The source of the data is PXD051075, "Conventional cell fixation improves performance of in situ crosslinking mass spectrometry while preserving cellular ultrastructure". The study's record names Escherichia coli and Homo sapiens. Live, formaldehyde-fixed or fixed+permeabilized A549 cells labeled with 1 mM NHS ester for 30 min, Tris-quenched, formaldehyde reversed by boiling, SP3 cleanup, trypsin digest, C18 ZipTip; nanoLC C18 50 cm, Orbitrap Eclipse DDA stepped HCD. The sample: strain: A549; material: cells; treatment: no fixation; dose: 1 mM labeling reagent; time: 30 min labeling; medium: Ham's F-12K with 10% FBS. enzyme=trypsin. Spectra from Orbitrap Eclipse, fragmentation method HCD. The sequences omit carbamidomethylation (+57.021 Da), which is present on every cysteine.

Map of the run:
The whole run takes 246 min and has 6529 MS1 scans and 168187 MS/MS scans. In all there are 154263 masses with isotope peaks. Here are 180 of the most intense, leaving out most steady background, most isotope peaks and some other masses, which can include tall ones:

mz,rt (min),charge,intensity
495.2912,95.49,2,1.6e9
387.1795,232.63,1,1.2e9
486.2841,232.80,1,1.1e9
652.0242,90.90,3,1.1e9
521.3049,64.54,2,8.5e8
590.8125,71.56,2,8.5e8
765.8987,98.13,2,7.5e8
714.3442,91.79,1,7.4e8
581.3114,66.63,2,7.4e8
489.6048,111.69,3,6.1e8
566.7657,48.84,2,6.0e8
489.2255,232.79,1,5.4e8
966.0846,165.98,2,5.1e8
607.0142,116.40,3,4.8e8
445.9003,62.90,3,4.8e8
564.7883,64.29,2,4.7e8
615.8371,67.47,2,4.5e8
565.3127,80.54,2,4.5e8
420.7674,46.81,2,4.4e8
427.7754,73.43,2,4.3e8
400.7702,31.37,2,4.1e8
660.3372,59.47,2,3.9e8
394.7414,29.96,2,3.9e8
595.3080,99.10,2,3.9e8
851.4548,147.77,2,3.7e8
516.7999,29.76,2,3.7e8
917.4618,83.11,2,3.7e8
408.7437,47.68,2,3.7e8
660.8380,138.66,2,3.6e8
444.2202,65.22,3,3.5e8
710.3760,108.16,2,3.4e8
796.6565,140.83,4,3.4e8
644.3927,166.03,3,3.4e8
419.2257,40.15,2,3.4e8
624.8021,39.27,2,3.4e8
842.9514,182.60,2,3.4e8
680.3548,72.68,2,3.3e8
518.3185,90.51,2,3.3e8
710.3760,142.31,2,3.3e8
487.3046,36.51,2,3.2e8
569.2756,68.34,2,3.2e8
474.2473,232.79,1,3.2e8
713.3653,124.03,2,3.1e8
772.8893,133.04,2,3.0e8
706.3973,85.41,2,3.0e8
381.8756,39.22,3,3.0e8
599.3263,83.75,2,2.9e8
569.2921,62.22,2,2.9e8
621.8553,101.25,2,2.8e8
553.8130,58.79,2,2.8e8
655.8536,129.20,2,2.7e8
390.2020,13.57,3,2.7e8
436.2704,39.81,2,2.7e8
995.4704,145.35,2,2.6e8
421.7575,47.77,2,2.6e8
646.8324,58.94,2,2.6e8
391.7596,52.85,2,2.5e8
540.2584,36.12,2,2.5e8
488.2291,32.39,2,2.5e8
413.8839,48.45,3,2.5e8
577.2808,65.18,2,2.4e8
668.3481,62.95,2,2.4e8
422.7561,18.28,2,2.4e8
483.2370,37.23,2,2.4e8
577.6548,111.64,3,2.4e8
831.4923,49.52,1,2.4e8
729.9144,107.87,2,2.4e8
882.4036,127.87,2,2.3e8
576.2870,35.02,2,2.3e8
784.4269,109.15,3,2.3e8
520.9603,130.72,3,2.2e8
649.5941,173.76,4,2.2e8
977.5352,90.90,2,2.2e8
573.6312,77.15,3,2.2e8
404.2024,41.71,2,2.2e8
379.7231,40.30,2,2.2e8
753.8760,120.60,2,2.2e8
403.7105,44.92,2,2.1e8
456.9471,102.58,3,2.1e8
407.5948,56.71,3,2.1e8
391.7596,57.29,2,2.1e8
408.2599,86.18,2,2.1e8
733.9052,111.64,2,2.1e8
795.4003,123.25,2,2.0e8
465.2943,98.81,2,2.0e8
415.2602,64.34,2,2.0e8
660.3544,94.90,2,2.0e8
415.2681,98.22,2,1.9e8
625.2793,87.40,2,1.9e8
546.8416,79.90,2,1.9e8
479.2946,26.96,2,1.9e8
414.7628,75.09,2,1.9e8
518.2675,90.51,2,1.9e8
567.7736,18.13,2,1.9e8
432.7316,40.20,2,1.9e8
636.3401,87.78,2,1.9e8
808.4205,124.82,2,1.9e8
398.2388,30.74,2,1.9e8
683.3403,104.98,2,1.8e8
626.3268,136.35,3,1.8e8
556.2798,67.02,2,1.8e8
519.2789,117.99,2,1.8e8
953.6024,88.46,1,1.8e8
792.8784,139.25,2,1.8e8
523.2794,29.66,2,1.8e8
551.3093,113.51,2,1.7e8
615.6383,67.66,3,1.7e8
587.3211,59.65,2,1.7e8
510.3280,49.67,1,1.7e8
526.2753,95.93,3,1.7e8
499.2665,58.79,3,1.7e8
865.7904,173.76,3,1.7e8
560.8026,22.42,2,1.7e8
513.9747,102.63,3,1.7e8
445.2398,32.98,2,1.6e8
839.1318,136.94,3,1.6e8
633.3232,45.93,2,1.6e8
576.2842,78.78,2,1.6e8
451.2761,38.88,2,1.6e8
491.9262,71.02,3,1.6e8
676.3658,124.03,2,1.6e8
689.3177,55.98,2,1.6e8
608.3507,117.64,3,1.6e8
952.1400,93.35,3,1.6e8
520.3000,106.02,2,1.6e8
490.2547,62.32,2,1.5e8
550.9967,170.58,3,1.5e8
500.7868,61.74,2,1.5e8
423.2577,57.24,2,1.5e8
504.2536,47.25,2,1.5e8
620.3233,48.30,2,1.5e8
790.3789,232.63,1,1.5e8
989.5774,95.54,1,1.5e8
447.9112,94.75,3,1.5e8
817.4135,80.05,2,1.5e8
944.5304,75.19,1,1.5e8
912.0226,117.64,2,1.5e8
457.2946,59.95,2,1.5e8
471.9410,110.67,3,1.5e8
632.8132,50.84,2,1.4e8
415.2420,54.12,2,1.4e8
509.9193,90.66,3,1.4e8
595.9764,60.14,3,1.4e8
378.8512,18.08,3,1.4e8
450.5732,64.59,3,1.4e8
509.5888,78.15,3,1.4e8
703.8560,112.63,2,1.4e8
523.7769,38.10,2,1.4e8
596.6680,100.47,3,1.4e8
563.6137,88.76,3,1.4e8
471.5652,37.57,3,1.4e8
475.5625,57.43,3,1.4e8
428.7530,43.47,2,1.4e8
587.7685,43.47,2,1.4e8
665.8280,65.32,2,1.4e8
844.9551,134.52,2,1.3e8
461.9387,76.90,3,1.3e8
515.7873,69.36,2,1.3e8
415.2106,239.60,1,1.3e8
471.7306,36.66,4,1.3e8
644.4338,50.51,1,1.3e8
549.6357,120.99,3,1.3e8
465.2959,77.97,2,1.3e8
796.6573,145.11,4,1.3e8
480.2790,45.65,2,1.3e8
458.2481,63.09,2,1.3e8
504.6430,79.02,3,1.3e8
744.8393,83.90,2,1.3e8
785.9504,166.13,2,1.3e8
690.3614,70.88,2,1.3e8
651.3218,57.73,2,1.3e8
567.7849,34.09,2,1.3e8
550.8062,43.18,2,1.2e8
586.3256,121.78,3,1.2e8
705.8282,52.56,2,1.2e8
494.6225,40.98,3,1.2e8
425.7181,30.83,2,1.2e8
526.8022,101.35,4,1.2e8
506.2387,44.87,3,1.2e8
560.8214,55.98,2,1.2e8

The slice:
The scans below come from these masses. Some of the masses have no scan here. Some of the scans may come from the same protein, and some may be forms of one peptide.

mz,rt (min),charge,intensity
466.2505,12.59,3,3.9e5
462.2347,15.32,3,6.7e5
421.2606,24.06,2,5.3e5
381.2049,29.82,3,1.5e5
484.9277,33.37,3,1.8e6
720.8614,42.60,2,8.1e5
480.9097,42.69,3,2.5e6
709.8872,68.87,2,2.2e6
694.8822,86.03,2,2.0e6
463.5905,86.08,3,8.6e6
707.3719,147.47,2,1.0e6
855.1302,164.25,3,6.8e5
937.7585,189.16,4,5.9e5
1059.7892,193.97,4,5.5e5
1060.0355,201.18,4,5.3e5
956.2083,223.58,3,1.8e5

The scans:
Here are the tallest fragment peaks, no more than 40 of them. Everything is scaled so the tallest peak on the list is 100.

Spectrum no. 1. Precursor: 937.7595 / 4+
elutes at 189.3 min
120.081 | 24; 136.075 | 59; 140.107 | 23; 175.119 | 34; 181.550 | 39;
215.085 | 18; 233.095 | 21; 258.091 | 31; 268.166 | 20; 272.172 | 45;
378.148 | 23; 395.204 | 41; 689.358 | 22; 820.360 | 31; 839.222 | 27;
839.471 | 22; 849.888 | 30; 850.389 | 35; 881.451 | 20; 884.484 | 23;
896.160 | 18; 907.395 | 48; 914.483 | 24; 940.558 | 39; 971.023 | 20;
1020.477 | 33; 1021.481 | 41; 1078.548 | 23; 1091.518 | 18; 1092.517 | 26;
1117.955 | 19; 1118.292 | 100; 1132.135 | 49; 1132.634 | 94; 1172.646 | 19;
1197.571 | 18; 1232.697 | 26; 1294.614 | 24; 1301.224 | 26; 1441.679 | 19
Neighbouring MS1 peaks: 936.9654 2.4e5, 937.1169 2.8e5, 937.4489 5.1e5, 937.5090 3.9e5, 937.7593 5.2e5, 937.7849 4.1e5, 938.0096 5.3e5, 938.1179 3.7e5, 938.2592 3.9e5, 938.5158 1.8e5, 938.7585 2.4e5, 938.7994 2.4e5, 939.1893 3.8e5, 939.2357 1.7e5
Peak identities: 136.08 (imm(Y)); 175.12 (y1); 215.09 (b2-H2O); 233.10 (b2); 378.15 (b3-H2O); 940.56 (y9); 1117.96 (y29^3); 1118.29 (y29^3+i); 1132.14 (y20^2); 1132.63 (y20^2+i)
Proposed peptide: MTYPK(prop)TQLQHSLPLLLICDNLRDPGNLGTILR picked at isotope +1 (25%) / MTYPK(prop)TQLQHSLPLLLICDN(deam)LRDPGNLGTILR (10%) / other (65%)
Either deamidation, or the instrument picked a heavier isotope.
Source protein: rRNA methyltransferase 3, mitochondrial (MRM3, Q9HC36), if the peptide is right

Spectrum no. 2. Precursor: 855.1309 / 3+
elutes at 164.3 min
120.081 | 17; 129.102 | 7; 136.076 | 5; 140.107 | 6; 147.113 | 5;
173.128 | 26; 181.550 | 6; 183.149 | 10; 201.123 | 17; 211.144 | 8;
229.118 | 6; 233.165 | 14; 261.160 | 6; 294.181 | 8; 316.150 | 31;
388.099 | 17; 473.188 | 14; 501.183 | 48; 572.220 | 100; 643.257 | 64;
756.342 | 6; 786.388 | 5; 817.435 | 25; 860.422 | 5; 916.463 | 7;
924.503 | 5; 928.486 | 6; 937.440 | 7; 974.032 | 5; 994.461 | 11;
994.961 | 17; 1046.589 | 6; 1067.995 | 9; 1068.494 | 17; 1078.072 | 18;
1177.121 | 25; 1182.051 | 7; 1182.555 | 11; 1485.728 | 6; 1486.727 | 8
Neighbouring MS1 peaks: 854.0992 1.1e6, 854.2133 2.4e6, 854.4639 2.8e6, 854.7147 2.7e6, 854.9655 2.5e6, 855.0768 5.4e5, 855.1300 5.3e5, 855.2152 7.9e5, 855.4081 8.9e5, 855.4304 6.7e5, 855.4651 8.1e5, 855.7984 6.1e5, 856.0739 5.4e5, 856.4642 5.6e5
Peak identities: 120.08 (imm(F)); 183.15 (a2); 211.14 (b2); 294.18 (y5^2); 786.39 (y14^2); 817.44 (y22^3); 916.46 (y16^2); 1078.07 (y19^2); 1177.12 (y21^2)
Proposed peptide: LPPTPLLLFPEEEATN(deam)GREGLLR (45%) / other (55%)
Source protein: Lipid droplet-regulating VLDL assembly factor AUP1 (AUP1, Q9Y679), if the peptide is right

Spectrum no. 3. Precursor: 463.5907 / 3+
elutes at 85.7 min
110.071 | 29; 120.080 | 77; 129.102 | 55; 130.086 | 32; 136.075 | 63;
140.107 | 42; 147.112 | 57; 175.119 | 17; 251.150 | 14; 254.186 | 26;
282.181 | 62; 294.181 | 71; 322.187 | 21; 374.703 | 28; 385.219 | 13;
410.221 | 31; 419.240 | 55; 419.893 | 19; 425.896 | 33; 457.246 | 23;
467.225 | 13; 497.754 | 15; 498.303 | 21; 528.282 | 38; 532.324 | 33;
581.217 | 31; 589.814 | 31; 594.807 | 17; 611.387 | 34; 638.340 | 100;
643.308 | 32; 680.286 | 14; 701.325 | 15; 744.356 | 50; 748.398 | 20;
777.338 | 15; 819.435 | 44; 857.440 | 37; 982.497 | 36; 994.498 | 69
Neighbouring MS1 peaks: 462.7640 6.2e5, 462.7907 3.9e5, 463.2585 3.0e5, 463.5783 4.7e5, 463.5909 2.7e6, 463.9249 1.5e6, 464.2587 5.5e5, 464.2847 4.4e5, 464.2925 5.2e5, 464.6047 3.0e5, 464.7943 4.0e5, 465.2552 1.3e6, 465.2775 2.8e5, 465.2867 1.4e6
Peak identities: 175.12 (y1); 419.24 (y3); 425.90 (y11^3); 532.32 (y4); 589.81 (y10^2); 638.34 (y11^2); 857.44 (b8)
Proposed peptide: LPVEAM(ox)VTILMR (90%)
Source protein: ATPase WRNIP1 (WRNIP1, Q96S55)
Another precursor seems to contribute: IRDLLPVMCDR, charge 3, m/z 463.24; its peaks: 385.22 (b3); 498.30 (b4); 581.22 (y4); 611.39 (b5); 680.29 (y5); 777.34 (y6)

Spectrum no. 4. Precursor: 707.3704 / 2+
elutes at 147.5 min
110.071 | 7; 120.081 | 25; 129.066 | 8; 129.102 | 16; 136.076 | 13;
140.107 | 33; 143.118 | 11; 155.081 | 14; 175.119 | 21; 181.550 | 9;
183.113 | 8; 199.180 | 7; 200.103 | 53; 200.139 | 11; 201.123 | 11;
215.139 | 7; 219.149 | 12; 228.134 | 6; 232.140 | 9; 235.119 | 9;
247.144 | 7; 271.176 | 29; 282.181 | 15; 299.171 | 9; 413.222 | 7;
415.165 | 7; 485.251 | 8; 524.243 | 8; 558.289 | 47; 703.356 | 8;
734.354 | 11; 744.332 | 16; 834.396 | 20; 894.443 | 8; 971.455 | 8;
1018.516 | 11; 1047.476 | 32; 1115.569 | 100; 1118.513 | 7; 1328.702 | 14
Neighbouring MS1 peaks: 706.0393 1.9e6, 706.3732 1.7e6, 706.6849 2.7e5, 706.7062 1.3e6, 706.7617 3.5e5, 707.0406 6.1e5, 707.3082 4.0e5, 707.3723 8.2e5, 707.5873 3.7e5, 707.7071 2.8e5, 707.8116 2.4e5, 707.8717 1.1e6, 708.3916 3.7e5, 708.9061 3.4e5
Peak identities: 120.08 (imm(F)); 129.07 (b2); 175.12 (y1); 200.10 (b3); 228.13 (int(GAV)); 271.18 (a4); 282.18 (int(PK(prop))); 299.17 (b4); 413.22 (int(PK(prop)M)); 558.29 (y8^2); 703.36 (y5); 834.40 (y6); 1018.52 (y7); 1115.57 (y8)
Proposed peptide: AGAVPK(prop)MFFFSR (90%)
Source protein: rRNA methyltransferase 3, mitochondrial (MRM3, Q9HC36)

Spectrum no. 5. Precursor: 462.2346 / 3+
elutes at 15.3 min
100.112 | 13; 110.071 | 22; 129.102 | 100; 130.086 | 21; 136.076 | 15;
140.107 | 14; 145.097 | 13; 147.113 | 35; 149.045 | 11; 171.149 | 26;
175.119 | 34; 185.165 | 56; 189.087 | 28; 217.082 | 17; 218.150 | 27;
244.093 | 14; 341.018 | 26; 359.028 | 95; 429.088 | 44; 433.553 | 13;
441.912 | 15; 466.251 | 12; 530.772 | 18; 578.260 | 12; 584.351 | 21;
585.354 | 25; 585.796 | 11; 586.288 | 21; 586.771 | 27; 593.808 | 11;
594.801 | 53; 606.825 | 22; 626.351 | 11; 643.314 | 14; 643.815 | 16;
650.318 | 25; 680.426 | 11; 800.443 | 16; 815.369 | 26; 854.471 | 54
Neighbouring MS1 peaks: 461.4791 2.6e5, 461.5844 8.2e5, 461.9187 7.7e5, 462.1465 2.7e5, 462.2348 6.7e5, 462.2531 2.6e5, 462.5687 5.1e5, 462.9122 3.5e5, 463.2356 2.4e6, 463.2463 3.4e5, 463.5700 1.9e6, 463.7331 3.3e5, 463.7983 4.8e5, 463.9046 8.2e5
Peak identities: 110.07 (imm(H)); 129.10 (y1-H2O); 130.09 (y1-NH3); 147.11 (y1); 185.17 (a2); 218.15 (y2); 578.26 (y10-NH3^2); 586.77 (y10^2); 643.31 (y11^2); 643.82 (y11^2+i); 815.37 (y7)
Proposed peptide: VINDKHDDVMAK (90%)
Source protein: 26S proteasome non-ATPase regulatory subunit 1 (PSMD1, Q99460)

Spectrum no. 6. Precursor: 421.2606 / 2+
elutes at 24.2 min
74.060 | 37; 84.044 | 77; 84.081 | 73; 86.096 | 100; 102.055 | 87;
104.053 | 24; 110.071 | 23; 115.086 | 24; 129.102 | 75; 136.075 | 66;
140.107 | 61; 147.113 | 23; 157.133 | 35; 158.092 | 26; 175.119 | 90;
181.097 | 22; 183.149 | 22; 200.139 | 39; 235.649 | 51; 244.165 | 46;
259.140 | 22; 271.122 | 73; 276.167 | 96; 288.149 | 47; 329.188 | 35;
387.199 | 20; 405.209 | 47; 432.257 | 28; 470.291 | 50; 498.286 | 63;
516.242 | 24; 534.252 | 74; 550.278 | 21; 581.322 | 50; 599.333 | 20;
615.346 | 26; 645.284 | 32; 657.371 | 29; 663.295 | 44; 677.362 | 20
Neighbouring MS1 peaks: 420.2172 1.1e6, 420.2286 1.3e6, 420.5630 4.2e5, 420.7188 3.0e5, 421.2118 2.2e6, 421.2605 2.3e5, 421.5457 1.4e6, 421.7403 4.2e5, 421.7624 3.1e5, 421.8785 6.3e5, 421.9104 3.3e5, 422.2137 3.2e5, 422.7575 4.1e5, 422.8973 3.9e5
Peak identities: 74.06 (imm(T)); 84.04 (imm(Q-NH3)); 84.08 (imm(K-NH3)); 86.10 (imm(L/I)); 129.10 (y1-H2O); 147.11 (y1); 157.13 (a1); 244.17 (y2); 581.32 (b5-NH3)
Proposed peptide: K(prop)TQALPK (25%) / other (75%)
Source protein: Adenosine kinase (ADK, P55263), if the peptide is right

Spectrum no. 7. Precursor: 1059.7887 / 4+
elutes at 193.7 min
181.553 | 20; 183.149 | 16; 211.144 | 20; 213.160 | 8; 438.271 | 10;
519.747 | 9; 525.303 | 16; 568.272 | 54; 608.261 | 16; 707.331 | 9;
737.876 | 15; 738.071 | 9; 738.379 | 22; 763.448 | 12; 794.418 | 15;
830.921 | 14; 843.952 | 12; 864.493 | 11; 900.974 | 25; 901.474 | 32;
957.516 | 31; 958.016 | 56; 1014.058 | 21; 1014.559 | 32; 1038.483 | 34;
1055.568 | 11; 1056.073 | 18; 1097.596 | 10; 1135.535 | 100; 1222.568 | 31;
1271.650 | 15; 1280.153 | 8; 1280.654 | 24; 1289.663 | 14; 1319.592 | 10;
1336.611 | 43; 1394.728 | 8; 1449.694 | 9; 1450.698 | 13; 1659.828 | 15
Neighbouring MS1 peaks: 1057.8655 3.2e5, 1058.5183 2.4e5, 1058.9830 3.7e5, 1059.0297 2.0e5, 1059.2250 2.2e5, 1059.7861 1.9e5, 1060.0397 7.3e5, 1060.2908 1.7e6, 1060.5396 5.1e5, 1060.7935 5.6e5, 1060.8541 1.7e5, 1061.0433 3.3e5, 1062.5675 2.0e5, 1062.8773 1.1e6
Peak identities: 183.15 (int(PL-CO)); 211.14 (int(PL)); 213.16 (b2); 438.27 (int(PLLN)); 519.75 (y8^2); 525.30 (int(PLLNS)); 568.27 (y9^2); 608.26 (y4); 707.33 (y5); 737.88 (b13^2); 738.38 (b13^2+i); 763.45 (b7); 794.42 (b14^2); 843.95 (b15^2); 864.49 (b8); 900.97 (b16^2); 901.47 (b16^2+i); 957.52 (b17^2); 958.02 (b17^2+i); 1014.06 (b18^2); 1014.56 (b18^2+i); 1038.48 (y8); 1055.57 (b19-H2O^2); 1056.07 (b19-NH3^2); 1135.54 (y9); 1222.57 (y10); 1280.15 (b23-H2O^2); 1280.65 (b23-NH3^2); 1319.59 (y11-NH3); 1336.61 (y11); 1449.69 (y12); 1450.70 (y12+i); 1659.83 (y14)
Proposed peptide: VLISNHVTPFDHNIVNLLTTCSTPLLNSPPSFVCWSR (90%)
Source protein: Lipid droplet-regulating VLDL assembly factor AUP1 (AUP1, Q9Y679)

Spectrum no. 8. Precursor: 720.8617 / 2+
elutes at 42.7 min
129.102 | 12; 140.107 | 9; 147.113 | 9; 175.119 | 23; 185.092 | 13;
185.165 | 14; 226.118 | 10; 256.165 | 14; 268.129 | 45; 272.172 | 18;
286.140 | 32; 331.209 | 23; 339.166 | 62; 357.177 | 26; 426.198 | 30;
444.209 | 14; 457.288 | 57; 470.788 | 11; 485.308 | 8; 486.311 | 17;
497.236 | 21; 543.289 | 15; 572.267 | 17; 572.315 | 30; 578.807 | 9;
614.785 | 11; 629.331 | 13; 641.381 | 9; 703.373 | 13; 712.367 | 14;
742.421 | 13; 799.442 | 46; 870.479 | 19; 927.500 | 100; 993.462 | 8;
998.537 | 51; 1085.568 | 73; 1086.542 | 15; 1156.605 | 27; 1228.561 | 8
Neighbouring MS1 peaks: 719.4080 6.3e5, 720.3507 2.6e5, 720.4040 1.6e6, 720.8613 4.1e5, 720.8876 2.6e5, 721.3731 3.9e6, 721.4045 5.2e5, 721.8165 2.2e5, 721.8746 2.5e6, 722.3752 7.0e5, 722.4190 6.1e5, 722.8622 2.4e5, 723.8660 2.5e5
Peak identities: no ion series assigned
Proposed peptide: unidentified

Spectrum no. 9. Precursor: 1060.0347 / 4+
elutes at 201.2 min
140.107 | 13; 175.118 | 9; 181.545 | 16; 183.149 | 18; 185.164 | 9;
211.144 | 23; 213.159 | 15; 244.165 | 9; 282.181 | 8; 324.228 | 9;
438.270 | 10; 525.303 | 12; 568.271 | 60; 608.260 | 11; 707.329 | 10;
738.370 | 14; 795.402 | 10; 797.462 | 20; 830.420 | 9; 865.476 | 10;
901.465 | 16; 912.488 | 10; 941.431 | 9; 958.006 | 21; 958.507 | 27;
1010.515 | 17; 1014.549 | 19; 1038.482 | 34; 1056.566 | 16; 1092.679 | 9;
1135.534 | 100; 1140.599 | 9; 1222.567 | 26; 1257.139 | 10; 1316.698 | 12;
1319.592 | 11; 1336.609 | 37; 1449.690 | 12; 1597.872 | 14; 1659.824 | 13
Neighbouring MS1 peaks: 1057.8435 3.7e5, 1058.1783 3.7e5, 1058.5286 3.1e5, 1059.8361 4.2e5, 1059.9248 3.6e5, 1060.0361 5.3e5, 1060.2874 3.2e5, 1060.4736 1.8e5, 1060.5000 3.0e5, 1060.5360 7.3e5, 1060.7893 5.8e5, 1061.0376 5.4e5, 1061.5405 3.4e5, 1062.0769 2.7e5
Relative to scan 7, the neutral mass is about 0.98 Da heavier. Shared peaks include that scan's y5, y8, y9, y9^2, y10, y11, y12 and y14. Shifted by that mass, divided by the ion's charge: that scan's b8 to 865.48, b13^2 to 738.37, b16^2 to 901.47, b17^2 to 958.01, b18^2 to 1014.55.
Peak identities: 175.12 (y1); 183.15 (int(PL-CO)); 185.16 (a2); 211.14 (int(PL)); 213.16 (b2); 324.23 (int(PLL)); 438.27 (int(PLLN)); 525.30 (int(PLLNS)); 568.27 (y9^2); 608.26 (y4); 707.33 (y5); 738.37 (b13^2); 830.42 (y14^2); 865.48 (b8); 901.47 (b16^2); 941.43 (y7); 958.01 (b17^2); 958.51 (b17^2+i); 1014.55 (b18^2); 1038.48 (y8); 1056.57 (b19-NH3^2); 1135.53 (y9); 1222.57 (y10); 1319.59 (y11-NH3); 1336.61 (y11); 1449.69 (y12); 1659.82 (y14)
Proposed peptide: VLISN(deam)HVTPFDHNIVNLLTTCSTPLLNSPPSFVCWSR (80%) / other (20%)
Source protein: Lipid droplet-regulating VLDL assembly factor AUP1 (AUP1, Q9Y679), if the peptide is right

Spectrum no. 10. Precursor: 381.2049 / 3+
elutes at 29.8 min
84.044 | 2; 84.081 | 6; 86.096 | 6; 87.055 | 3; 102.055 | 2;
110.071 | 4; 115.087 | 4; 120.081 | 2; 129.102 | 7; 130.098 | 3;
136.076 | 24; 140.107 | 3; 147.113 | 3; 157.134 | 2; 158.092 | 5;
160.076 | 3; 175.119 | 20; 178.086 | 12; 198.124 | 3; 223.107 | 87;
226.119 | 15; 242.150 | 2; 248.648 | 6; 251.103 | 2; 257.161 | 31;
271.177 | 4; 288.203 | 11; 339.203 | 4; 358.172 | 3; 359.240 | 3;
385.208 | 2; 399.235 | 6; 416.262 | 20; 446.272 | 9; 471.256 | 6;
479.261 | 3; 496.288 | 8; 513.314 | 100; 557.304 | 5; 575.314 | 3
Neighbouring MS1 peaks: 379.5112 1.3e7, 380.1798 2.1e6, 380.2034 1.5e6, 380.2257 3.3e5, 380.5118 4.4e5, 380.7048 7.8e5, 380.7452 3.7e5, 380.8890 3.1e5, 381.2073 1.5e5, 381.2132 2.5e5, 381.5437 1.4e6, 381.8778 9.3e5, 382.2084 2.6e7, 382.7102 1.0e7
Peak identities: 84.04 (imm(E-H2O)); 84.08 (imm(K-NH3)); 86.10 (imm(L/I)); 102.06 (imm(E)); 120.08 (b2-H2O^2); 136.08 (imm(Y)); 158.09 (y1-NH3); 175.12 (y1); 257.16 (b2)
Proposed peptide: KQALYEYAR (85%) / other (15%)
Source protein: Lipid droplet-regulating VLDL assembly factor AUP1 (AUP1, Q9Y679)
Another precursor seems to contribute: NKDLPESALR, charge 3, m/z 381.54; its peaks: 288.20 (y2); 358.17 (b3); 359.24 (y3); 446.27 (y4); 471.26 (b4); 575.31 (y5)

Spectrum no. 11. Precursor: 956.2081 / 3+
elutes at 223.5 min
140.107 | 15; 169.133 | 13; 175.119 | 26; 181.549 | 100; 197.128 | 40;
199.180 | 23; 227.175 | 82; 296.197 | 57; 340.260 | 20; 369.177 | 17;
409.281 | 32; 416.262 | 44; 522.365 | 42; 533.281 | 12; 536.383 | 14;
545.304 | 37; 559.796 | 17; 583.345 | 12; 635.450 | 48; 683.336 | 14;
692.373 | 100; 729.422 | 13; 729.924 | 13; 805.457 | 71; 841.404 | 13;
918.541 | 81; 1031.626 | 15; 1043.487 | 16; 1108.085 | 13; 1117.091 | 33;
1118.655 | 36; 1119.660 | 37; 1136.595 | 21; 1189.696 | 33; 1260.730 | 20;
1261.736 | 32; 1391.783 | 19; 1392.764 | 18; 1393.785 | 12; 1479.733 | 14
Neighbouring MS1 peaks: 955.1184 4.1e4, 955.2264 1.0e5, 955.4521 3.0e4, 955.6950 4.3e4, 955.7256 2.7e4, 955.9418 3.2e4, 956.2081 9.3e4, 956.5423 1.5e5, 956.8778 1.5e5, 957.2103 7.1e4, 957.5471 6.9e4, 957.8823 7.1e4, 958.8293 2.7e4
Peak identities: 169.13 (int(PV-CO)); 175.12 (y1); 197.13 (int(PV)); 199.18 (a2); 227.18 (b2); 296.20 (int(PVV)); 340.26 (b3); 369.18 (int(PGVD)); 409.28 (int(IPVV)); 416.26 (y3); 536.38 (b5); 545.30 (y4); 635.45 (b6); 692.37 (y5); 805.46 (y6); 918.54 (y7); 1031.63 (y8); 1108.09 (y21-NH3^2); 1118.66 (y9); 1119.66 (y9+i); 1189.70 (y10); 1260.73 (y11); 1391.78 (y12)
Proposed peptide: LLIPVVPGVDSLNSAMAASILLFEGK(prop)R (90%)
Source protein: rRNA methyltransferase 3, mitochondrial (MRM3, Q9HC36)

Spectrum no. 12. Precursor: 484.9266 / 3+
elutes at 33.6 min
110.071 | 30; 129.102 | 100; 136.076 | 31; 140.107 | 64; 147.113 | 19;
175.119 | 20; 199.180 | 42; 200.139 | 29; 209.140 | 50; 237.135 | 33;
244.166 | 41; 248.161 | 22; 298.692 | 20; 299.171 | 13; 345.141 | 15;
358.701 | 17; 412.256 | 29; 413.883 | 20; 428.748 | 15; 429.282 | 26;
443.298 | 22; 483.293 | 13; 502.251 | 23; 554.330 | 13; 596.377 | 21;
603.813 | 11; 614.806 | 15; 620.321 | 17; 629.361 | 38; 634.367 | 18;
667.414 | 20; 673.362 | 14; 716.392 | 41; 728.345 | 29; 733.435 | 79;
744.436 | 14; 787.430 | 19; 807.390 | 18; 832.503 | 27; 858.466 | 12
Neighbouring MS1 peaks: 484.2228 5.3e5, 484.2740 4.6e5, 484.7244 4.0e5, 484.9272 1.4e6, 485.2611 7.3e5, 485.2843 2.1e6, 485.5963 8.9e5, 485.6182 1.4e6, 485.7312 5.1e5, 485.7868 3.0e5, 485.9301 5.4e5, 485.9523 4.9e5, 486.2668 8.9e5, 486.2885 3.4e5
Peak identities: no ion series assigned
Proposed peptide: not identified

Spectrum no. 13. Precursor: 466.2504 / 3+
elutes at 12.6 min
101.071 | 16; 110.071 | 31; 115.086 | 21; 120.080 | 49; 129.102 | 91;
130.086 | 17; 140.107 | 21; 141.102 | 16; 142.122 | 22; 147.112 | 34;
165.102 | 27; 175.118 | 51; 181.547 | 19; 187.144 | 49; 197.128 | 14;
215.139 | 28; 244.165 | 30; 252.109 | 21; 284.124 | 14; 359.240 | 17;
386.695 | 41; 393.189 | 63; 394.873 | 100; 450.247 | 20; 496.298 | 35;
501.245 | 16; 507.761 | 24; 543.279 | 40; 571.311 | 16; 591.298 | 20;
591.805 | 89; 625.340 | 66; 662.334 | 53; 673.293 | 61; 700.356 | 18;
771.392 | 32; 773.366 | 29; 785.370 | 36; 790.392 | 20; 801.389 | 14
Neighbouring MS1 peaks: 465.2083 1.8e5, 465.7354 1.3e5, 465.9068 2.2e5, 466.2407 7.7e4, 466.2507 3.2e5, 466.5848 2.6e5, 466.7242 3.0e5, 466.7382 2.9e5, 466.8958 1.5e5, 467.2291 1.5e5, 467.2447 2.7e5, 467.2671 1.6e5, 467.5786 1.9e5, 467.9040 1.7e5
Peak identities: 110.07 (imm(H)); 175.12 (y1); 187.14 (a2); 197.13 (b2-H2O); 215.14 (b2); 284.12 (int(PAD)); 394.87 (y10^3); 450.25 (y7^2); 507.76 (y8^2); 543.28 (y9^2); 571.31 (y4); 591.81 (y10^2); 700.36 (y5); 771.39 (y6)
Proposed peptide: LTPADKAEHMKR (99%)
Source protein: Lipid droplet-regulating VLDL assembly factor AUP1 (AUP1, Q9Y679)

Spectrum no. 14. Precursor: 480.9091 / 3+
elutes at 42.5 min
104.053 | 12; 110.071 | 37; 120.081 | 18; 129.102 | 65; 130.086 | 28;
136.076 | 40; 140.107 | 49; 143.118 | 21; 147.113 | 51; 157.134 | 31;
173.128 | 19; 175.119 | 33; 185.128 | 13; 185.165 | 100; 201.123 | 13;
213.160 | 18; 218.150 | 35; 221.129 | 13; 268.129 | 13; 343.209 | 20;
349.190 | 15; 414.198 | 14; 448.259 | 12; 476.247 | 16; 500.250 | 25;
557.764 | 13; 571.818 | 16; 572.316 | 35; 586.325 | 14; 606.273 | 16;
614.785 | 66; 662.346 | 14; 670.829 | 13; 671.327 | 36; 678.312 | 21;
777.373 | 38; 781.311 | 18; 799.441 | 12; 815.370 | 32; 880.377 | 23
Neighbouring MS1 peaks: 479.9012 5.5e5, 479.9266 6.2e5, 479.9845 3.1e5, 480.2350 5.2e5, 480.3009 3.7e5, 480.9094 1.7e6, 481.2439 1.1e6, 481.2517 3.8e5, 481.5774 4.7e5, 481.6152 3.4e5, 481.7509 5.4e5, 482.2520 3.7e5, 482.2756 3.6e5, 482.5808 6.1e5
Against scan 5, this peptide measures about 56.02 Da heavier. The peaks in common include scan 5's y1, y2 and y7. Shifted by that mass, divided by the ion's charge: that scan's y10^2 to 614.79, y11^2 to 671.33.
Peak identities: 104.05 (imm(M)); 110.07 (imm(H)); 129.10 (y1-H2O); 130.09 (y1-NH3); 147.11 (y1); 185.17 (a2); 201.12 (y2-NH3); 213.16 (b2); 218.15 (y2); 349.19 (y3); 414.20 (int(NDK(prop))); 448.26 (y4); 500.25 (y8^2); 557.76 (y9^2); 606.27 (y10-NH3^2); 614.79 (y10^2); 671.33 (y11^2); 678.31 (y6); 815.37 (y7)
Proposed peptide: VINDK(prop)HDDVMAK (90%)
Source protein: 26S proteasome non-ATPase regulatory subunit 1 (PSMD1, Q99460)

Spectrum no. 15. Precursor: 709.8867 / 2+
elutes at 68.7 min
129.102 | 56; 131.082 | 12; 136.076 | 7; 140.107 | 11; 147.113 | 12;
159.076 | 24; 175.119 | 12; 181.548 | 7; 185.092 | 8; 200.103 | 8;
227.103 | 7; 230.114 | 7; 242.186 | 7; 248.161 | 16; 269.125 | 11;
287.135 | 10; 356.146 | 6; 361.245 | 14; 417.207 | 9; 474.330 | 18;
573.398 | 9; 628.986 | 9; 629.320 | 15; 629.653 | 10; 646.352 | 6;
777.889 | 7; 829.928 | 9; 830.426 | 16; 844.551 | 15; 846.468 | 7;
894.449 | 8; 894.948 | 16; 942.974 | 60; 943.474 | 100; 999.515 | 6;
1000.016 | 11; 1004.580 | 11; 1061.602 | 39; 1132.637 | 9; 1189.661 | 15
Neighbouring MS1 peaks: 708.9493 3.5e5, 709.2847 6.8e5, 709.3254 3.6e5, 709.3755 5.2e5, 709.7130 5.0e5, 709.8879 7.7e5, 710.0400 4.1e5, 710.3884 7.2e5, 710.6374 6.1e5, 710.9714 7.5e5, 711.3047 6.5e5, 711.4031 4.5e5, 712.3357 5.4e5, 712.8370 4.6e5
Peak identities: 129.10 (y1-H2O); 131.08 (a2); 147.11 (y1); 159.08 (b2); 200.10 (int(AAG)); 230.11 (b3); 248.16 (y2); 269.13 (b4-H2O); 287.14 (b4); 361.25 (y3); 474.33 (y4); 573.40 (y5); 844.55 (y7); 1004.58 (y8); 1061.60 (y9); 1132.64 (y10); 1189.66 (y11)
Proposed peptide: SAAGAGCSK(prop)VLLTK (90%)
Source protein: rRNA methyltransferase 3, mitochondrial (MRM3, Q9HC36)

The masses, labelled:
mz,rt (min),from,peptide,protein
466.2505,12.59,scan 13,LTPADKAEHMKR,AUP1
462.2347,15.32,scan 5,VINDKHDDVMAK,PSMD1
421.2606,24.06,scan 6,K(prop)TQALPK (only a guess),"ADK, if the peptide is right"
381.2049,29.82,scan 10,KQALYEYAR,AUP1
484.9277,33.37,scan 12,unlabelled,-
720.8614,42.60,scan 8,unlabelled,-
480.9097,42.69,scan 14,VINDK(prop)HDDVMAK,PSMD1
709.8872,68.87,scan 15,SAAGAGCSK(prop)VLLTK,MRM3
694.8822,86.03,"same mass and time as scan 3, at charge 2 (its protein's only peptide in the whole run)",LPVEAM(ox)VTILMR,WRNIP1 (rests on one peptide)
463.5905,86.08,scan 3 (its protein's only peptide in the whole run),LPVEAM(ox)VTILMR,WRNIP1 (rests on one peptide)
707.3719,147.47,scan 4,AGAVPK(prop)MFFFSR,MRM3
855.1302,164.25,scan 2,LPPTPLLLFPEEEATN(deam)GREGLLR (only a guess),"AUP1, if the peptide is right"
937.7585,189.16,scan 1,MTYPK(prop)TQLQHSLPLLLICDNLRDPGNLGTILR picked at isotope +1 (only a guess),"MRM3, if the peptide is right"
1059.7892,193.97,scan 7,VLISNHVTPFDHNIVNLLTTCSTPLLNSPPSFVCWSR,AUP1
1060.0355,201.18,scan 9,VLISN(deam)HVTPFDHNIVNLLTTCSTPLLNSPPSFVCWSR (uncertain),"AUP1, if the peptide is right"
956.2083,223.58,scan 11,LLIPVVPGVDSLNSAMAASILLFEGK(prop)R,MRM3

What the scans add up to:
- Scans 4, 11 and 15: 3 peptides of rRNA methyltransferase 3, mitochondrial (MRM3, Q9HC36). These scans cover residues 137-148, 229-242 and 378-404 of its 420 residues. Scan 1 may belong here too.
- Scans 7, 10 and 13: 3 peptides of Lipid droplet-regulating VLDL assembly factor AUP1 (AUP1, Q9Y679). These scans cover residues 91-127, 259-270 and 390-398 of its 410 residues. Scans 2 and 9 may belong here too.